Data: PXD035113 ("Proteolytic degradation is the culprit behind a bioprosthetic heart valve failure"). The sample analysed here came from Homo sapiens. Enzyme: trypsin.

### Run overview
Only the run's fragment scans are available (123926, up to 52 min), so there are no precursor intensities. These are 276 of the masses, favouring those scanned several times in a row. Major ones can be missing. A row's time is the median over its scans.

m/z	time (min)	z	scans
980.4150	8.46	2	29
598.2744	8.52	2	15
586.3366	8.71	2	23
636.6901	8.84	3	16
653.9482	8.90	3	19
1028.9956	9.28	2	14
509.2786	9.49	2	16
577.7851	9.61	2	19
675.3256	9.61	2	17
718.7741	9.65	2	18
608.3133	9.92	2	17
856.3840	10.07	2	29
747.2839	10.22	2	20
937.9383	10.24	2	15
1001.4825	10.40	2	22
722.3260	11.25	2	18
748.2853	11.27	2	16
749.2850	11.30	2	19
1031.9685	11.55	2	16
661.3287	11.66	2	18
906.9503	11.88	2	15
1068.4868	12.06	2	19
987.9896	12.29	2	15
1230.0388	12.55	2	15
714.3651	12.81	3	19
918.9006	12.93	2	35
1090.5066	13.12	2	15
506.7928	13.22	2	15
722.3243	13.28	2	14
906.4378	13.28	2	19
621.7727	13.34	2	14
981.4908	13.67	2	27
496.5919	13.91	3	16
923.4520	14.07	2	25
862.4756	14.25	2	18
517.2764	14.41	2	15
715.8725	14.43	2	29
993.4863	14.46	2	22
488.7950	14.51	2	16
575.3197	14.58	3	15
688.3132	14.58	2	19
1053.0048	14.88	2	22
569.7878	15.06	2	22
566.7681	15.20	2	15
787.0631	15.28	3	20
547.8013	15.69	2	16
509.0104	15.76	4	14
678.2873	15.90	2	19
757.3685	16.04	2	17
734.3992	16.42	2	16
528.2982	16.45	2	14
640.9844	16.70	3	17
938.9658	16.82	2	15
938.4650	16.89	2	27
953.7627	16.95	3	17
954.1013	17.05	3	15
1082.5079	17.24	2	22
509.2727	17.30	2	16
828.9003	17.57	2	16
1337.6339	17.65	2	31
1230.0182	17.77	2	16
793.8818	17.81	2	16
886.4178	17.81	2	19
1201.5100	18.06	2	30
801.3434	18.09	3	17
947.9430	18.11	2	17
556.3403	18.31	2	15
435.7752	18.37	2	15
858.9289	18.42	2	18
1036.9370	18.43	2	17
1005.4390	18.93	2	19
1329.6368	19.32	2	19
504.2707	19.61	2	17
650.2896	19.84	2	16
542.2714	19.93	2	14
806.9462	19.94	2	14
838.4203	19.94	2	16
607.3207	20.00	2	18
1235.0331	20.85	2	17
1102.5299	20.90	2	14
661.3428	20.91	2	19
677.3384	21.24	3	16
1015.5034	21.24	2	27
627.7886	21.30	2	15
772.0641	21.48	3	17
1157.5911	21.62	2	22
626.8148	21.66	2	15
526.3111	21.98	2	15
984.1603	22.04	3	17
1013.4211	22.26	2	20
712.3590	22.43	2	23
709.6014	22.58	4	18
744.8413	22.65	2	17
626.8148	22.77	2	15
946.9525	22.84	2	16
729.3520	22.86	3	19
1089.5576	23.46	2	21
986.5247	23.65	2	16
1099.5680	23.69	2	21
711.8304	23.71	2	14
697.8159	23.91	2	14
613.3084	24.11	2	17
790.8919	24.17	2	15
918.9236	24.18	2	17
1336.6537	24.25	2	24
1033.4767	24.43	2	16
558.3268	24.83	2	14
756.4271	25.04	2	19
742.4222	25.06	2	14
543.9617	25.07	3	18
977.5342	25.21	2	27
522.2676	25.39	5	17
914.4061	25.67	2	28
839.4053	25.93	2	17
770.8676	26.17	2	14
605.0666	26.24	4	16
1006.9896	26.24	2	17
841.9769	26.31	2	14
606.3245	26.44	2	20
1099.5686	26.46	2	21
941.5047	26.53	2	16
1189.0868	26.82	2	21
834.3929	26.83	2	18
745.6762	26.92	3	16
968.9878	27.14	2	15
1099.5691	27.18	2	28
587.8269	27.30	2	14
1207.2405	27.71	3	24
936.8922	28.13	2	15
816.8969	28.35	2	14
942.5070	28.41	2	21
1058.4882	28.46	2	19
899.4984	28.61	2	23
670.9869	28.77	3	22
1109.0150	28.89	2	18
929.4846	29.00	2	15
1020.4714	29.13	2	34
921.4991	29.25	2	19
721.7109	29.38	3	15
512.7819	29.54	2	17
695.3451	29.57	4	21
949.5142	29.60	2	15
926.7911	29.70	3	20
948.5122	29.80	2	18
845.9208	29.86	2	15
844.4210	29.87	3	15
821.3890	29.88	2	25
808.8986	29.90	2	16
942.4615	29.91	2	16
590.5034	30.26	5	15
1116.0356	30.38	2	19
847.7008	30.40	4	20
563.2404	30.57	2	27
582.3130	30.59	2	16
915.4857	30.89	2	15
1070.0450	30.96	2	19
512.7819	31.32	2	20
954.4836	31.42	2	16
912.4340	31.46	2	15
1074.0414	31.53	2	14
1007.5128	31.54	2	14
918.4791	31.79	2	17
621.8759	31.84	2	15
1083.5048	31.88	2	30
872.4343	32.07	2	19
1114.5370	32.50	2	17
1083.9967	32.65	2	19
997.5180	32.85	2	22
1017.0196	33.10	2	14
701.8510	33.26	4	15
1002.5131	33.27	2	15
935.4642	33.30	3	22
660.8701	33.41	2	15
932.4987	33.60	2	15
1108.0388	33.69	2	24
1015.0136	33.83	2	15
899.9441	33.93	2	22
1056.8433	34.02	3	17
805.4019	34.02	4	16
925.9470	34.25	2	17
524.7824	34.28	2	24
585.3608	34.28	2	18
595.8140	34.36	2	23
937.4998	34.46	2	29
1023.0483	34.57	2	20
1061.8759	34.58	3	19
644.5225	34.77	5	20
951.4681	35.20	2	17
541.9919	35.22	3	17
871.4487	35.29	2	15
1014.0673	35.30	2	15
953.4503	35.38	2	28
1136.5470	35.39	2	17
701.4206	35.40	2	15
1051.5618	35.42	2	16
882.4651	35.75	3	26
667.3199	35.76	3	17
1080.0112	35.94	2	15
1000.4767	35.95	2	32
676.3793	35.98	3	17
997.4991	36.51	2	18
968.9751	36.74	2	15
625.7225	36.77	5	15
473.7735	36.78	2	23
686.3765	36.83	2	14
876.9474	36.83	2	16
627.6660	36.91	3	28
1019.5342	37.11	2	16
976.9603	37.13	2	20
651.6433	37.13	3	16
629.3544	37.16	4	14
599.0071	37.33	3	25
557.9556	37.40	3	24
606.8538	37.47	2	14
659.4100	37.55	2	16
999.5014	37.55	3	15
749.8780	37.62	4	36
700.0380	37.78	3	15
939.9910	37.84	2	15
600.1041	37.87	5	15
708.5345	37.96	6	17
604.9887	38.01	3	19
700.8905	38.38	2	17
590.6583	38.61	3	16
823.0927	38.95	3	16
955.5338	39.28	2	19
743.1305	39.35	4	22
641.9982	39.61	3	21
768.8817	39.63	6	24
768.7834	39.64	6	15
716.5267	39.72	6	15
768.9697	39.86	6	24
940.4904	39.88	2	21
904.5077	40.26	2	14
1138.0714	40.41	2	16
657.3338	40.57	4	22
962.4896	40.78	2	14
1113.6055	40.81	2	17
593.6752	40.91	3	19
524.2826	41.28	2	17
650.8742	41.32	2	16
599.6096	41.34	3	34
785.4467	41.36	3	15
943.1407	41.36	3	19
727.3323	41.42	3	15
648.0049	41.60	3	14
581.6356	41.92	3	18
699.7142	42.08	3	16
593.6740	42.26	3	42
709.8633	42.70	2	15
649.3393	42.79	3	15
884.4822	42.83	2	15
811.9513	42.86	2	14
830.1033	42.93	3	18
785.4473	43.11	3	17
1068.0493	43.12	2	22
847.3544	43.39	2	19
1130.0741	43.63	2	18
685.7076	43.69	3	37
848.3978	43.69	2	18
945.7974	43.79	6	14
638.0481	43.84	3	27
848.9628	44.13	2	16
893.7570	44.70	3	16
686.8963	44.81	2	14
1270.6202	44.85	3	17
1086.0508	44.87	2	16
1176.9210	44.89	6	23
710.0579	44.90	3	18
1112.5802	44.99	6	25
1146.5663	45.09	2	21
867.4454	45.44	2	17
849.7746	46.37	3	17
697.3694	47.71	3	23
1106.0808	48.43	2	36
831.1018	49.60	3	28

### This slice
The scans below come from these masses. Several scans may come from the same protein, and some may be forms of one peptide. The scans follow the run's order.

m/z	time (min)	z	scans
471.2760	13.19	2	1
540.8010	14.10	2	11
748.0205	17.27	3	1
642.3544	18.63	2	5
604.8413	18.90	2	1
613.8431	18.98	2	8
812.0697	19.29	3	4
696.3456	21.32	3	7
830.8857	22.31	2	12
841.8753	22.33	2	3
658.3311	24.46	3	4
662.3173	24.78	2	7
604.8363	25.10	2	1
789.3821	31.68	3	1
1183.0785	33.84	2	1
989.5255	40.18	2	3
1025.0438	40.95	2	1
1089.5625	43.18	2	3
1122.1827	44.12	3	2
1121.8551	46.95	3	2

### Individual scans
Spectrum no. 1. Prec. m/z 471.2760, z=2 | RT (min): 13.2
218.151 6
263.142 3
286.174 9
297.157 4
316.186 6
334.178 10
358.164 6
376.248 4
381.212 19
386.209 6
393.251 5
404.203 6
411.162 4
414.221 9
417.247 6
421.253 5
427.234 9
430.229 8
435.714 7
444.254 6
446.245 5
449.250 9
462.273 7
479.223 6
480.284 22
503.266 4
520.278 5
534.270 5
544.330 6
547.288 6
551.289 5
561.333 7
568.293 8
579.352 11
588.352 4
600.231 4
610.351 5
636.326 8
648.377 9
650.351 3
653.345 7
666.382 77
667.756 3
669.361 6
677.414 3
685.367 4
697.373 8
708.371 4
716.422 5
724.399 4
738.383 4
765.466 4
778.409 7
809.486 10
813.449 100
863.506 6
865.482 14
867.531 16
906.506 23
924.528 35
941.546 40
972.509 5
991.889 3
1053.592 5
Possible identities:
1) KFSVVYAK (high, 99%)
Marked peaks:
813.449 y7
666.382 y6
941.546 precursor
480.284 y4
381.212 y3
579.352 y5
334.178 internal FSV
648.377 y6-H2O
286.174 internal SVV
462.273 b4
561.333 b5
778.409 b7-NH3
444.254 b4-H2O
218.151 y2
724.399 b6

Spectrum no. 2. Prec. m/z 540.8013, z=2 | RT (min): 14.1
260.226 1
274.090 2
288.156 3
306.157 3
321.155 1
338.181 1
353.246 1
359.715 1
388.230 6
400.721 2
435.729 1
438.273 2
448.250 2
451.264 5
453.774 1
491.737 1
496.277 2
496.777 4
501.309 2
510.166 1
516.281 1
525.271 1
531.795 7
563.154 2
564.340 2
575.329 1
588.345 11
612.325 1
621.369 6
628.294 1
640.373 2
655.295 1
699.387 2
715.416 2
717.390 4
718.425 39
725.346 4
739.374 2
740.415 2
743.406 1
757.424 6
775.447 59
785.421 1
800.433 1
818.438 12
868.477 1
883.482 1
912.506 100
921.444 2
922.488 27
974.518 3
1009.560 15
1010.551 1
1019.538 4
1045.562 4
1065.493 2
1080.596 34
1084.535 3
Possible identities:
1) APHGPGLIYR (high, 99%)
Marked peaks:
912.506 y8
775.447 y7
718.425 y6
1080.596 precursor
1009.560 y9
531.795 precursor-H2O(2+)
621.369 y5
388.230 y7(2+)
451.264 y3
496.777 y9-NH3(2+)
306.157 b3
448.250 y8-NH3(2+)
564.340 y4
612.325 b7-H2O
743.406 b8
321.155 y2-NH3
359.715 y6(2+)
338.181 y2

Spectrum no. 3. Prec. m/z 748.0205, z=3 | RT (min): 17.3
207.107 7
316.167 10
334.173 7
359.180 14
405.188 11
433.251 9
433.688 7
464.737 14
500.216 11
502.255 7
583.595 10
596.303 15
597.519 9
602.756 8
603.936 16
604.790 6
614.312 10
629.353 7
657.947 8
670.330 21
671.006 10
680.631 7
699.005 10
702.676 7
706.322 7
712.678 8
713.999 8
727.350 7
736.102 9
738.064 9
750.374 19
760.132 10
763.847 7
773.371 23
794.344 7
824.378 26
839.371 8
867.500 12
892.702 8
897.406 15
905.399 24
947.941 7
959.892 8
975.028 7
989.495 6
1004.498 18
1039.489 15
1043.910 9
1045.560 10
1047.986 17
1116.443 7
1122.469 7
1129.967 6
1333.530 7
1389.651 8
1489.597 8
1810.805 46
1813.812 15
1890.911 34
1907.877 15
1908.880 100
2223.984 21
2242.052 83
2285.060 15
Possible identities: unidentified

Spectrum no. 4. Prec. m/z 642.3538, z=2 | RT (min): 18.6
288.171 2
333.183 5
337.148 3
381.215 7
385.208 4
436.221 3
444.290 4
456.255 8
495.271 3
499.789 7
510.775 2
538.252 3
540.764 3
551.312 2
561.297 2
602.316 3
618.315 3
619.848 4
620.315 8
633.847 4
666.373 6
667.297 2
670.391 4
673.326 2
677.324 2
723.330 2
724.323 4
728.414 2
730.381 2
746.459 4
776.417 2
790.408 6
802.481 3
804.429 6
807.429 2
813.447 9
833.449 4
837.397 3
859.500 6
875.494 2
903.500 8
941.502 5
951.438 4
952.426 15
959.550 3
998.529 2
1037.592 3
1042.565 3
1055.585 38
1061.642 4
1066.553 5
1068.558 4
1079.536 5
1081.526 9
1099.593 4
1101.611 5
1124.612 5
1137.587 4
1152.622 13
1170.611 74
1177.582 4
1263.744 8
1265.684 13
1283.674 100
Against scan 1, this peptide measures about 342.16 Da heavier. Shared peaks include that scan's y3, y6 and y7. Moved by the same mass: scan 1's b4 to 804.429 (b7 here), b5 to 903.500 (b8 here), b6 to 1066.553 (b9 here).
Possible identities:
1) LDGK[+57.0215]FSVVYAK (medium, 75%)
Marked peaks:
1170.611 y10
1055.585 y9
1152.622 y10-H2O
813.447 y7
903.500 b8
381.215 y3
499.789 y8(2+)
666.373 y6
804.429 b7
1066.553 b9
633.847 precursor-NH3(2+)
1137.587 b10
618.315 b5
1037.592 y9-H2O
875.494 a8

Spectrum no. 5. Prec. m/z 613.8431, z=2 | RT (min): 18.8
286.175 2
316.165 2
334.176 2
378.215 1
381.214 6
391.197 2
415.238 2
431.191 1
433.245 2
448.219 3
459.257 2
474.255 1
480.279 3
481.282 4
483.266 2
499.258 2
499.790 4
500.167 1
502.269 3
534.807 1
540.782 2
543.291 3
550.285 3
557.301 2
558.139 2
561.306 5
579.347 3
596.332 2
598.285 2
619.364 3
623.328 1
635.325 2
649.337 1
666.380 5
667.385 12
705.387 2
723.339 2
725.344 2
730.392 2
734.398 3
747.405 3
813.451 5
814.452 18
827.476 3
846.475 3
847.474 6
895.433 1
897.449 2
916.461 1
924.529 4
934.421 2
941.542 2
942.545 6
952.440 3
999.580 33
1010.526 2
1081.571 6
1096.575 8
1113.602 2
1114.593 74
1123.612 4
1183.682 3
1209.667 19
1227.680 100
Compared with scan 1, the neutral mass is about 285.13 Da heavier. Shared peaks include scan 1's y3, y4, y5, y6 and y7. Shifted by that mass: scan 1's b4 to 747.405 (b7 here), b5 to 846.475 (b8 here).
Possible identities:
1) LDGKFSVVYAK (fairly high, 90%)
Marked peaks:
1096.575 y10-NH3
381.214 y3
813.451 y7
666.380 y6
561.306 b5
924.529 y8-NH3
499.790 y9(2+)
846.475 b8
480.279 y4
543.291 b5-H2O
579.347 y5
747.405 b7
557.301 y10(2+)
1113.602 y10
540.782 b10(2+)
941.542 y8

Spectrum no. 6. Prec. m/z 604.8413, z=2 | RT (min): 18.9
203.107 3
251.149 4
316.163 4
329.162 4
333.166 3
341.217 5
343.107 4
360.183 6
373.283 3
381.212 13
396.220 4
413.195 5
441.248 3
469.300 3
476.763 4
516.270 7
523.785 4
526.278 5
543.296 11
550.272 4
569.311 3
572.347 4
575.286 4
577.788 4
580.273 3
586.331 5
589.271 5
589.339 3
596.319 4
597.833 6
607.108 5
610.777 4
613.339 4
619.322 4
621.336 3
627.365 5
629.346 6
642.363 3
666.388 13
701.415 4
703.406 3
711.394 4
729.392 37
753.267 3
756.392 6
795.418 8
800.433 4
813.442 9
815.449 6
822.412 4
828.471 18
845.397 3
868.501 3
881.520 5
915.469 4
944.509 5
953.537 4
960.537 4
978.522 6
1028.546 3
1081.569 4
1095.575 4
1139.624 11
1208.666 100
Relative to scan 5, the neutral mass is about 18.00 Da lighter. Shared peaks include scan 5's y3, y6 and y7. Moved by the same mass: that scan's b5 to 543.296, b7 to 729.392, b8 to 828.471, y10 to 1095.575.
Possible identities:
1) LD[-18.0106]GKFSVVYAK (fairly high, 85%)
Marked peaks:
1208.666 precursor
729.392 b7
828.471 b8
381.212 y3
666.388 y6
543.296 b5
813.442 y7
1095.575 y10
596.319 precursor-NH3(2+)
396.220 b4
711.394 b7-H2O

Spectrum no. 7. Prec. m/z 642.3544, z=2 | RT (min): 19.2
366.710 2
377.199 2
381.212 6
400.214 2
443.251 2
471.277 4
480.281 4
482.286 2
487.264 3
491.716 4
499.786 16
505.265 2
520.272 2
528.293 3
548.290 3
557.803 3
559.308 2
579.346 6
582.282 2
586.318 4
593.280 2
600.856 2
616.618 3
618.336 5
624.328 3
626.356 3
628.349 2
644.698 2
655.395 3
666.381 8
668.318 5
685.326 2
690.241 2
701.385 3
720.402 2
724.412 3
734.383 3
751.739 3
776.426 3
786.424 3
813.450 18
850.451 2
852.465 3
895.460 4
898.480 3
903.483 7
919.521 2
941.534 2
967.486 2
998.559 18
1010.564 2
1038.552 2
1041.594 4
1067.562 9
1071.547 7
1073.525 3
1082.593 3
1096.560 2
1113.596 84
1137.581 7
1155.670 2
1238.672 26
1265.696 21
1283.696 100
Compared with scan 5, this peptide measures about 57.02 Da heavier. Recurring here: scan 5's y3, y4, y5, y6, y7, y8, y9(2+) and y10. Moved by the same mass: scan 5's b5 to 618.336, b8 to 903.483.
Possible identities:
1) [+57.0215]-LDGKFSVVYAK (fairly high, 85%)
Marked peaks:
1283.696 precursor
1113.596 y10
813.450 y7
998.559 y9
499.786 y9(2+)
666.381 y6
903.483 b8
1137.581 b10
579.346 y5
381.212 y3
618.336 b5
480.281 y4
471.277 y8(2+)
786.424 b7-H2O
548.290 y10-H2O(2+)
443.251 b8-H2O(2+)
941.534 y8
1096.560 y10-NH3

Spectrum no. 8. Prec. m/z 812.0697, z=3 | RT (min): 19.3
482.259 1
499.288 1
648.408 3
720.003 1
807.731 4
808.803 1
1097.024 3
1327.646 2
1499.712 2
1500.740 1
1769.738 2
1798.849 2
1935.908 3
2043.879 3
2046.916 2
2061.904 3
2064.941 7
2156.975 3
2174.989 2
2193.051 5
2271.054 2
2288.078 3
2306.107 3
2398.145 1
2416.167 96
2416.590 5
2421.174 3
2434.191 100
Possible identities:
1) QLKEHAVEGDC[+47.9847]DFQLLKLDGK (very low, 35%)
Marked peaks:
2434.191 precursor
2064.941 y18
2193.051 y19
1935.908 y17
2288.078 b20
2306.107 y20
1097.024 y19(2+)
2271.054 b20-NH3
1327.646 y11
2046.916 y18-H2O
1798.849 y16
1499.712 y13
482.259 b4-NH3
499.288 b4

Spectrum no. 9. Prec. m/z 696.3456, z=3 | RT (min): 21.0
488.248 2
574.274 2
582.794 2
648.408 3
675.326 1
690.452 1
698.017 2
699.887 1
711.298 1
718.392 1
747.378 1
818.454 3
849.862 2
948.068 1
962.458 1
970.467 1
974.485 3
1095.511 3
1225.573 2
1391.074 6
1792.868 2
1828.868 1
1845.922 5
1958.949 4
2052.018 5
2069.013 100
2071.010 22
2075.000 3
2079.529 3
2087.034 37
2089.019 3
Possible identities:
1) [+57.0215]-QLKEHAVEGDC[+57.0215]DFQLLK (very low, 15%)
2) QLKEH[+57.0215]AVEGDC[+57.0215]DFQLLK (very low, 10%)
3) QLK[+57.0215]EHAVEGDC[+57.0215]DFQLLK (very low, 5%)
The doubt is over which residue is modified.
Marked peaks for the first candidate:
2087.034 precursor
1095.511 y9
648.408 y5
574.274 b10-NH3(2+)
488.248 b8-NH3(2+)
582.794 b10(2+)
711.298 b12-H2O(2+)
747.378 b6-NH3
962.458 b16-NH3(2+)

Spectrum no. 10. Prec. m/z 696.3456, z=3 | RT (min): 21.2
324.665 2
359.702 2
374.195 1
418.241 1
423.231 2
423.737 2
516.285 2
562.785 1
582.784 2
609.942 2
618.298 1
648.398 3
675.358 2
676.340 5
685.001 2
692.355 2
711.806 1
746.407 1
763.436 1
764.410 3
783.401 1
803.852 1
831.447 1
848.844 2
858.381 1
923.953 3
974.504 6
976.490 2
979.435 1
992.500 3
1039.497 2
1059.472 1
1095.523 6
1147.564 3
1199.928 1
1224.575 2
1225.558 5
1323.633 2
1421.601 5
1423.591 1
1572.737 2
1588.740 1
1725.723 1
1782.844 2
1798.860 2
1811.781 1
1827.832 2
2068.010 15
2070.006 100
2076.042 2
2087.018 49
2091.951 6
Possible identities:
1) QLKEH[+57.0215]AVEGDC[+57.0215]DFQLLK (low, 40%)
2) [+57.0215]-QLKEHAVEGDC[+57.0215]DFQLLK (very low, 25%)
3) QLK[+57.0215]EHAVEGDC[+57.0215]DFQLLK (very low, 5%)
The doubt is over which residue is modified.
Marked peaks for the first candidate:
2087.018 precursor
1095.523 y9
974.504 b8-H2O
676.340 b5-NH3
1421.601 b12-H2O
992.500 b8
764.410 b6
648.398 y5
423.231 b7-H2O(2+)
675.358 b5-H2O
1827.832 b15
582.784 b10(2+)
1224.575 y10
1323.633 y11
1588.740 y13
711.806 b12-NH3(2+)
763.436 y6
374.195 b6-NH3(2+)
746.407 b6-H2O

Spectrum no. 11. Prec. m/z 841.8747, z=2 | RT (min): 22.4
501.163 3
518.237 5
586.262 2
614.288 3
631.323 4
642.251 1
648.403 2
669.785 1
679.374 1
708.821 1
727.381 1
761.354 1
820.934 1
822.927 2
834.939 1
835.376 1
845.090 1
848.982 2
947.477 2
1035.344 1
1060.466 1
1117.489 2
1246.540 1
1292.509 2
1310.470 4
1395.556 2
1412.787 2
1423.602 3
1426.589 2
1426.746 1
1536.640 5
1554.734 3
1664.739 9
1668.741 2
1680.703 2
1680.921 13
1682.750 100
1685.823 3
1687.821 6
Possible identities:
1) EHAVEGDC[+57.0215]DFQLLK with a sodium ion in place of a proton (+21.982 Da) (unlocalised) (low, 40%)
Marked peaks:
1682.750 precursor
1536.640 b13
1310.470 b11
1117.489 y9
648.403 y5
1035.344 b9
1246.540 y10
708.821 y12(2+)
1060.466 y8

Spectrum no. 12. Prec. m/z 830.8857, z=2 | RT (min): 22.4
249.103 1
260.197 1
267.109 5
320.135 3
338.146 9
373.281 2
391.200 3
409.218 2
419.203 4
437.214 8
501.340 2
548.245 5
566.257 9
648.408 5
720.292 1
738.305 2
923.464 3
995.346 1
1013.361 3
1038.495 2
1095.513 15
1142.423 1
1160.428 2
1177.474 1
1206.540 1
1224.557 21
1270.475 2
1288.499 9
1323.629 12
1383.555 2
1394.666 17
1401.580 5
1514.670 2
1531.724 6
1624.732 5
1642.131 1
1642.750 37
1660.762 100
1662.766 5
Possible identities:
1) EHAVEGDC[+57.0215]DFQLLK (high, 99%)
Marked peaks:
1660.762 precursor
1224.557 y10
1394.666 y12
1095.513 y9
1323.629 y11
566.257 b5
338.146 b3
1288.499 b11
437.214 b4
1531.724 y13
548.245 b5-H2O
1401.580 b12
267.109 b2
648.408 y5
419.203 b4-H2O
320.135 b3-H2O
923.464 y7
1013.361 b9
1514.670 b13
1160.428 b10
501.340 y4
1038.495 y8
1383.555 b12-H2O
1270.475 b11-H2O
738.305 b7
373.281 y3
409.218 a4
1206.540 y10-H2O
1142.423 b10-H2O
720.292 b7-H2O
995.346 b9-H2O
260.197 y2

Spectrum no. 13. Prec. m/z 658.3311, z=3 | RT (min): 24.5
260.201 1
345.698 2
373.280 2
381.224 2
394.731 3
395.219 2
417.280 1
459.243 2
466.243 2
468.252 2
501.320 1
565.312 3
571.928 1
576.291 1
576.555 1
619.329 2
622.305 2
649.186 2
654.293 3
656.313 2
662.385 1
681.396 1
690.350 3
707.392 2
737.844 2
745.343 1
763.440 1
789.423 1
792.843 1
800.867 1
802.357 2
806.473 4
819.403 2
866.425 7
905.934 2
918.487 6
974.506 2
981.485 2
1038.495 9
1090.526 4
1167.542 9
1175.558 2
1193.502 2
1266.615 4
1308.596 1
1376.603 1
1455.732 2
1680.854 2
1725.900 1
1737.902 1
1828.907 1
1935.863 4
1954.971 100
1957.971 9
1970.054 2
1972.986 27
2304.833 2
Possible identities:
1) QLKEHAVEGDCDFQLLK (high, 99%)
Marked peaks:
1972.986 precursor
1167.542 y10
1038.495 y9
866.425 y15(2+)
918.487 b8-NH3
1090.526 b10-NH3
1266.615 y11
806.473 b7
690.350 b6-NH3
654.293 b12-H2O(2+)
394.731 b7-H2O(2+)
395.219 b7-NH3(2+)
619.329 b5-NH3
459.243 b8-H2O(2+)
981.485 y8
974.506 b9-H2O
468.252 b8(2+)
373.280 y3
1193.502 b11-NH3
707.392 b6
466.243 internal KEHA
737.844 y13(2+)
763.440 y6
800.867 b14(2+)
789.423 b7-NH3
260.201 y2

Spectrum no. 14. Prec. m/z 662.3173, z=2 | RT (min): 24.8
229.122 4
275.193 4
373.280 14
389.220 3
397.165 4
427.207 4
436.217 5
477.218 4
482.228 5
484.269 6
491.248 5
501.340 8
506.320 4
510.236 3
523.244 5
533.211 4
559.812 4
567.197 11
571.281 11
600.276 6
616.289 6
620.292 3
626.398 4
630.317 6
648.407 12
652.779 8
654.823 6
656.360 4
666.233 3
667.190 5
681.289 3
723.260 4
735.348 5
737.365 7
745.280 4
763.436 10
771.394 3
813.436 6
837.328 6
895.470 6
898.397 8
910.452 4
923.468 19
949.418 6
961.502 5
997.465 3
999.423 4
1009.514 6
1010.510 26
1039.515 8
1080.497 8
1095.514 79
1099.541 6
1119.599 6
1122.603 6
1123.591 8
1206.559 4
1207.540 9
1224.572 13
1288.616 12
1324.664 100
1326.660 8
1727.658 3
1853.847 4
Relative to scan 12, the neutral mass is about 337.14 Da lighter. The peaks in common include that scan's y3, y4, y5, y7, y9 and y10. Shifted by that mass: that scan's b5 to 229.122 (b2 here).
Possible identities:
1) VEGDC[+57.0215]DFQLLK (high, 99%)
Marked peaks:
1095.514 y9
923.468 y7
373.280 y3
1224.572 y10
648.407 y5
763.436 y6
1207.540 y10-NH3
501.340 y4
1206.559 y10-H2O
229.122 b2
389.220 internal FQL

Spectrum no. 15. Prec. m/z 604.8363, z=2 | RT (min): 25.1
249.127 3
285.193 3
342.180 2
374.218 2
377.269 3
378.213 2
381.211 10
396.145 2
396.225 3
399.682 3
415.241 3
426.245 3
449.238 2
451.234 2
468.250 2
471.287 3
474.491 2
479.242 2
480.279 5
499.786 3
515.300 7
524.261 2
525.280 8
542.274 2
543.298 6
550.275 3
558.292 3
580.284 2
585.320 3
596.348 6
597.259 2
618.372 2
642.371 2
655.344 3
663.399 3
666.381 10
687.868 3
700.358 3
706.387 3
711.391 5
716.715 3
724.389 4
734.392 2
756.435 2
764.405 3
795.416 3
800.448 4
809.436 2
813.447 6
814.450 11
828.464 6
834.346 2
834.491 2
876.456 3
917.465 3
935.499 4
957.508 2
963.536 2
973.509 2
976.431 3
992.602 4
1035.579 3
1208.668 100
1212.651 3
Same precursor as scan 6, but 6 min later. Recurring here: that scan's b4, b5, b8, y3, y6 and y7.
Possible identities:
1) LD[-18.0106]GKFSVVYAK (fairly high, 85%)
Marked peaks:
1208.668 precursor
381.211 y3
666.381 y6
525.280 b5-H2O
515.300 a5
828.464 b8
543.298 b5
813.447 y7
711.391 b7-H2O
480.279 y4
396.225 b4
499.786 y9(2+)
378.213 b4-H2O
449.238 internal SVVY
973.509 b9-H2O

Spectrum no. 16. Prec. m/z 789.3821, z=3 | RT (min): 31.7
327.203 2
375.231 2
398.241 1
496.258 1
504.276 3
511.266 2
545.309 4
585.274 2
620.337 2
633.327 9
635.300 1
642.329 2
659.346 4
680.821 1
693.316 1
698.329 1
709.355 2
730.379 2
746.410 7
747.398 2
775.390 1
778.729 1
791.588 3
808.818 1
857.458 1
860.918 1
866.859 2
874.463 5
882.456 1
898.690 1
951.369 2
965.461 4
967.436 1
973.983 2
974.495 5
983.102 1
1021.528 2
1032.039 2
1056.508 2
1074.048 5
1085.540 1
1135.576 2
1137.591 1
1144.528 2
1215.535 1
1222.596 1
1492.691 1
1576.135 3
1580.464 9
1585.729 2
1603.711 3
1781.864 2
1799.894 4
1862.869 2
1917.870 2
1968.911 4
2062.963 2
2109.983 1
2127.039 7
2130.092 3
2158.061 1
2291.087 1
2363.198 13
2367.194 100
Possible identities:
1) AALAAFNAQNN[+0.9840]GSNFQLEEISR (medium, 75%)
2) AALAAFNAQN[+0.9840]NGSNFQLEEISR (very low, 20%)
The doubt is over which residue is modified.
Marked peaks for the first candidate:
633.327 y5
746.410 y6
874.463 y7
545.309 b6
1968.911 y17
659.346 b7
504.276 y4
1603.711 b16-NH3
1021.528 y8
642.329 b7-NH3
1862.869 b18
730.379 b8
375.231 y3
327.203 b4
1144.528 b12
1135.576 y9
511.266 y8(2+)
398.241 b5
1222.596 y10
1492.691 b15

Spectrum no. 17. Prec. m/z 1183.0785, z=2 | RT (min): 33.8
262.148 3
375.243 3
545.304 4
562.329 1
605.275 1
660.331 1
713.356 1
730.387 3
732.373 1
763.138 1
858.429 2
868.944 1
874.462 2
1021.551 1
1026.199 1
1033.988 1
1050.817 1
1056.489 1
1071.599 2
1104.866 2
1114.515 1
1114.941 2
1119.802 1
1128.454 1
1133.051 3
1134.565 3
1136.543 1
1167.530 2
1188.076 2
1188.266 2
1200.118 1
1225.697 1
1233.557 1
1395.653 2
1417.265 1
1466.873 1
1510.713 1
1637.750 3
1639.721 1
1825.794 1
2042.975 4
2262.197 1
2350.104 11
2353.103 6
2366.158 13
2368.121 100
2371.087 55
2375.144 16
Possible identities:
1) AALAAFNAQNNGSNFQLEEISR (low, 60%)
Marked peaks:
545.304 b6
730.387 b8
262.148 y2
874.462 y7
1021.551 y8
713.356 b8-NH3

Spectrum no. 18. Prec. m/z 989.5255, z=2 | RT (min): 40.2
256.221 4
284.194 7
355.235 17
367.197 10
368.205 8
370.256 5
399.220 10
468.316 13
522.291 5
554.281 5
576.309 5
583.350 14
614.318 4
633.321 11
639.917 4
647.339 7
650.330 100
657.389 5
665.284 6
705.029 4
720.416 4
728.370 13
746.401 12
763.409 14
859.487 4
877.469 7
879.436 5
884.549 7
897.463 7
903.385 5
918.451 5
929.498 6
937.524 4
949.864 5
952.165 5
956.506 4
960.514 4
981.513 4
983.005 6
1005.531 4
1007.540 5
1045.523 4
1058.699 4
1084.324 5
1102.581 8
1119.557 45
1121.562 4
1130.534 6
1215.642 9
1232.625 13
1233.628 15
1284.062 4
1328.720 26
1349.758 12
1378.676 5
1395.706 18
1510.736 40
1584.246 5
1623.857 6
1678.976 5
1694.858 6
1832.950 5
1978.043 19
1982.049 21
Possible identities:
1) ALVAIDYINQNLPWGYK (high, 99%)
Marked peaks:
650.330 y5
1119.557 y9
1510.736 y12
1328.720 b12
1978.043 precursor
1395.706 y11
355.235 b4
1233.628 y10 isotope
763.409 y6
583.350 b6
468.316 b5
1232.625 y10
746.401 b7
367.197 y3
1215.642 b11
284.194 b3
897.463 y15(2+)
877.469 y7
1694.858 y14
1378.676 y11-NH3
956.506 b9-NH3
1005.531 y8
859.487 b8

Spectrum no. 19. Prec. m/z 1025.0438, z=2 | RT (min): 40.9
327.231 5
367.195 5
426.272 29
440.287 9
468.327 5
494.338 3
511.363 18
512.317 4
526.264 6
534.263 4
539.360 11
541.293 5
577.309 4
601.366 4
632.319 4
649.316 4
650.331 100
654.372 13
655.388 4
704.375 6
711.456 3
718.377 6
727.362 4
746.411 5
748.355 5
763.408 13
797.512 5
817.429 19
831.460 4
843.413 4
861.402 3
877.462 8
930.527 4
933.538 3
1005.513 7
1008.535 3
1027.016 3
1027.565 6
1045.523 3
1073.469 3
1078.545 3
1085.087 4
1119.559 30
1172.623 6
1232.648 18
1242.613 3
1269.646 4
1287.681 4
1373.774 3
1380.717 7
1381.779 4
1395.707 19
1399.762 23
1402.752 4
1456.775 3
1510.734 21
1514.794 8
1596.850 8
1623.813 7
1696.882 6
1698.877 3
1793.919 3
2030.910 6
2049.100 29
Against scan 18, the neutral mass is about 71.04 Da heavier. The peaks in common include that scan's y5, y6, y7, y8, y9, y10, y11 and y12. Moved by the same mass: that scan's b4 to 426.272 (b5 here), b5 to 539.360 (b6 here), b6 to 654.372 (b7 here), b8 to 930.527 (b9 here), b12 to 1399.762 (b13 here).
Possible identities:
1) AALVAIDYINQNLPWGYK (high, 99%)
Marked peaks:
650.331 y5
1119.559 y9
426.272 b5
1399.762 b13
1510.734 y12
1395.707 y11
1232.648 y10
511.363 a6
654.372 b7
763.408 y6
539.360 b6
877.462 y7
1005.513 y8
1623.813 y13
1027.565 b10-NH3
1172.623 b11
367.195 y3
930.527 b9
1269.646 b12-NH3
1793.919 y15

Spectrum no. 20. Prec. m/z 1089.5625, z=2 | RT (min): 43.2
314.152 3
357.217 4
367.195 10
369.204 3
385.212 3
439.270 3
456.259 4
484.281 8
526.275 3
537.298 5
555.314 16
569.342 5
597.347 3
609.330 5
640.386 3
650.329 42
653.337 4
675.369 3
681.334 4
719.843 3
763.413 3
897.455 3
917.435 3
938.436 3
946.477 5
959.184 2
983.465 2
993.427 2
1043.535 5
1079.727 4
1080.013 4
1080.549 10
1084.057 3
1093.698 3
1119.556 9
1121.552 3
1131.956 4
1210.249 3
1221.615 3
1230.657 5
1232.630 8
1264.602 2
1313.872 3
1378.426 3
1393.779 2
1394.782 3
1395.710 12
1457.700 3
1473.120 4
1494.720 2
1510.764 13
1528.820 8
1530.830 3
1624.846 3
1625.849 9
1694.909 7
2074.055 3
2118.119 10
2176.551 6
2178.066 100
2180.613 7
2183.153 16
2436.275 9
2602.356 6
Against scan 19, the neutral mass is about 129.04 Da heavier. Recurring here: that scan's y3, y5, y6, y9, y10 and y11. Shifted by that mass: that scan's b5 to 555.314 (b6 here), b13 to 1528.820 (b14 here).
Possible identities:
1) EAALVAIDYINQNLPWGYK (high, 99%)
Marked peaks:
650.329 y5
555.314 b6
1510.764 b14-H2O
1395.710 y11
1080.549 precursor-H2O(2+)
367.195 y3
1119.556 y9
1625.849 b15
1232.630 y10
484.281 b5
1528.820 b14
946.477 b9
537.298 b6-H2O
897.455 y15(2+)
385.212 b4
763.413 y6

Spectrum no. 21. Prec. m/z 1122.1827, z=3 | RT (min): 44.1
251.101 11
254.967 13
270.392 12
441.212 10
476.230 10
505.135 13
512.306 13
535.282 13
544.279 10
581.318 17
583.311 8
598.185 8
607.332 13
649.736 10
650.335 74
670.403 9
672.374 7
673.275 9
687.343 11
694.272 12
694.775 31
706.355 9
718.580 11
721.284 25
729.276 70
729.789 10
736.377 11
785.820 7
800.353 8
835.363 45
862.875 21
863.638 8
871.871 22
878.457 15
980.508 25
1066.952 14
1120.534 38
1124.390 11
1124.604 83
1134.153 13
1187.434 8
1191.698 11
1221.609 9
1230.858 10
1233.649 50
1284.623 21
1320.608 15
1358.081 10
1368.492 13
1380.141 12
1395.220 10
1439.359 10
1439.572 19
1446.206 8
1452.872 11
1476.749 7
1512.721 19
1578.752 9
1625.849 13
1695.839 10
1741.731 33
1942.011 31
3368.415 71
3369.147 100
Possible identities:
1) QPNC[+57.0215]DDPETEEAALVAIDYINQN[+0.9840]LPWGYK (low, 55%)
Marked peaks:
650.335 y5
1233.649 y10
1120.534 y9
1439.572 b13-H2O
878.457 y7
1368.492 b12-H2O
1695.839 y14
598.185 b5-NH3

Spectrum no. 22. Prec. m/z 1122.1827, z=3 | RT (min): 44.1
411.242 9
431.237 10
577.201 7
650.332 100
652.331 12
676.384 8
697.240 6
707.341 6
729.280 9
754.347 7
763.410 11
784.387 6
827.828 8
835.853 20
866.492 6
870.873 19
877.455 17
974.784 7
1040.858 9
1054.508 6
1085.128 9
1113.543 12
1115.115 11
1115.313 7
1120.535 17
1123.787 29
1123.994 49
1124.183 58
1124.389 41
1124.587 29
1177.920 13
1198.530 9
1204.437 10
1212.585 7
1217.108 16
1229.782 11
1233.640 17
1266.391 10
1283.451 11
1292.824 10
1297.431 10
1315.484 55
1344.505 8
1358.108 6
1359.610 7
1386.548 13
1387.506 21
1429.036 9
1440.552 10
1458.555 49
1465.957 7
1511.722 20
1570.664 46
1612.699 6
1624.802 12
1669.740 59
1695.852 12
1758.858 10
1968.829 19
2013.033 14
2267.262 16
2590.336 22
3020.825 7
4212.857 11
Relative to scan 19, this peptide measures about 1315.45 Da heavier. Recurring here: scan 19's y5, y6 and y7.
Possible identities:
1) QPNC[+57.0215]DDPETEEAALVAIDYIN[+0.9840]QNLPWGYK (medium, 70%)
2) QPNC[+57.0215]DDPETEEAALVAIDYINQ[+0.9840]NLPWGYK (very low, 15%)
The doubt is over which residue is modified.
Marked peaks for the first candidate:
650.332 y5
1315.484 b11
1570.664 b14
1511.722 y12
1968.829 b18
877.455 y7
1233.640 y10
1120.535 y9
1695.852 y14
1624.802 y13
763.410 y6

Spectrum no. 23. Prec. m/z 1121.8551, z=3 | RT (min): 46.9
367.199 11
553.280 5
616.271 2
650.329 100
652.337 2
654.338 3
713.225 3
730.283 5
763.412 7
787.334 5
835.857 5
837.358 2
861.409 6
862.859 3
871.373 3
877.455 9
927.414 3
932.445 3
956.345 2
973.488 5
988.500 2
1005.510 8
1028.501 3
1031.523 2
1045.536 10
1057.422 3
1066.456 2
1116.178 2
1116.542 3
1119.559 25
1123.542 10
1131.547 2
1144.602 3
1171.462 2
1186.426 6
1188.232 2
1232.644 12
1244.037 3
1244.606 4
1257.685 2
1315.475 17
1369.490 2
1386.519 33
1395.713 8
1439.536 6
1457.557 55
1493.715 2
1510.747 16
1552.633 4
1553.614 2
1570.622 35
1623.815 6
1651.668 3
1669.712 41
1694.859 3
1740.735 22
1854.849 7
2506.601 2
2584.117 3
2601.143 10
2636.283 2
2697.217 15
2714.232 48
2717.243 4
Relative to scan 20, this peptide measures about 1185.43 Da heavier. Recurring here: scan 20's y3, y5, y6, y9, y10 and y11. Moved by the same mass: scan 20's b4 to 1570.622 (b14 here), b5 to 1669.712 (b15 here), b6 to 1740.735 (b16 here), b14 to 2714.232 (b24 here).
Possible identities:
1) QPNC[+57.0215]DDPETEEAALVAIDYINQNLPWGYK (high, 99%)
Marked peaks:
650.329 y5
1457.557 b13
2714.232 b24
1669.712 b15
1570.622 b14
1386.519 b12
1119.559 y9
1740.735 b16
1315.475 b11
1510.747 y12
2697.217 b24-NH3
1232.644 y10
367.199 y3
2601.143 b23
877.455 y7
1395.713 y11
1005.510 y8
763.412 y6
1439.536 b13-H2O
1186.426 b10
1623.815 y13
553.280 y4
1552.633 b14-H2O
713.225 b6-NH3
1694.859 y14
2584.117 b23-NH3
1651.668 b15-H2O
1553.614 b14-NH3
1369.490 b12-NH3
988.500 y8-NH3
1116.178 precursor-NH3(3+)
1493.715 y12-NH3
956.345 b8

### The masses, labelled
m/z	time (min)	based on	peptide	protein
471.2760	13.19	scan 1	KFSVVYAK	AHSG
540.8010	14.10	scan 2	APHGPGLIYR	AHSG
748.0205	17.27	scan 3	unknown	-
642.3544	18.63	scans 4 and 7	[+57.0215]-LDGKFSVVYAK	AHSG
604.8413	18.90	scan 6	LD[-18.0106]GKFSVVYAK	AHSG
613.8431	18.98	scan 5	LDGKFSVVYAK	AHSG
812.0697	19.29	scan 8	QLKEHAVEGDC[+47.9847]DFQLLKLDGK (only a guess)	AHSG, if the peptide is right
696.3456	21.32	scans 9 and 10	QLKEH[+57.0215]AVEGDC[+57.0215]DFQLLK (only a guess)	AHSG, if the peptide is right
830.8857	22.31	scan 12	EHAVEGDC[+57.0215]DFQLLK	AHSG
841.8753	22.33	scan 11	EHAVEGDC[+57.0215]DFQLLK with a sodium ion in place of a proton (+21.982 Da); the site is not settled (only a guess)	AHSG, if the peptide is right
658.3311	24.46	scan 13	QLKEHAVEGDCDFQLLK	AHSG
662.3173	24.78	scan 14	VEGDC[+57.0215]DFQLLK	AHSG
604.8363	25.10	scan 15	LD[-18.0106]GKFSVVYAK	AHSG
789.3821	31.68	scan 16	AALAAFNAQNN[+0.9840]GSNFQLEEISR (site uncertain)	AHSG
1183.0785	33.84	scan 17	AALAAFNAQNNGSNFQLEEISR (uncertain)	AHSG, if the peptide is right
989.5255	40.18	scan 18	ALVAIDYINQNLPWGYK	AHSG
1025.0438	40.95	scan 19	AALVAIDYINQNLPWGYK	AHSG
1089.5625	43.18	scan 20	EAALVAIDYINQNLPWGYK	AHSG
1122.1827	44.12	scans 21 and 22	QPNC[+57.0215]DDPETEEAALVAIDYIN[+0.9840]QNLPWGYK (site uncertain)	AHSG
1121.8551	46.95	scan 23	QPNC[+57.0215]DDPETEEAALVAIDYINQNLPWGYK	AHSG

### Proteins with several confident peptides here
- Scans 1, 2, 5, 6, 7, 12, 13, 14, 15, 16, 18, 19, 20, 22 and 23: 11 peptides of Alpha-2-HS-glycoprotein (AHSG, P02765). These scans cover residues 19-57, 104-131 and 166-187 of its 367 residues. Scans 4, 8, 9, 10, 11, 17 and 21 may belong here too.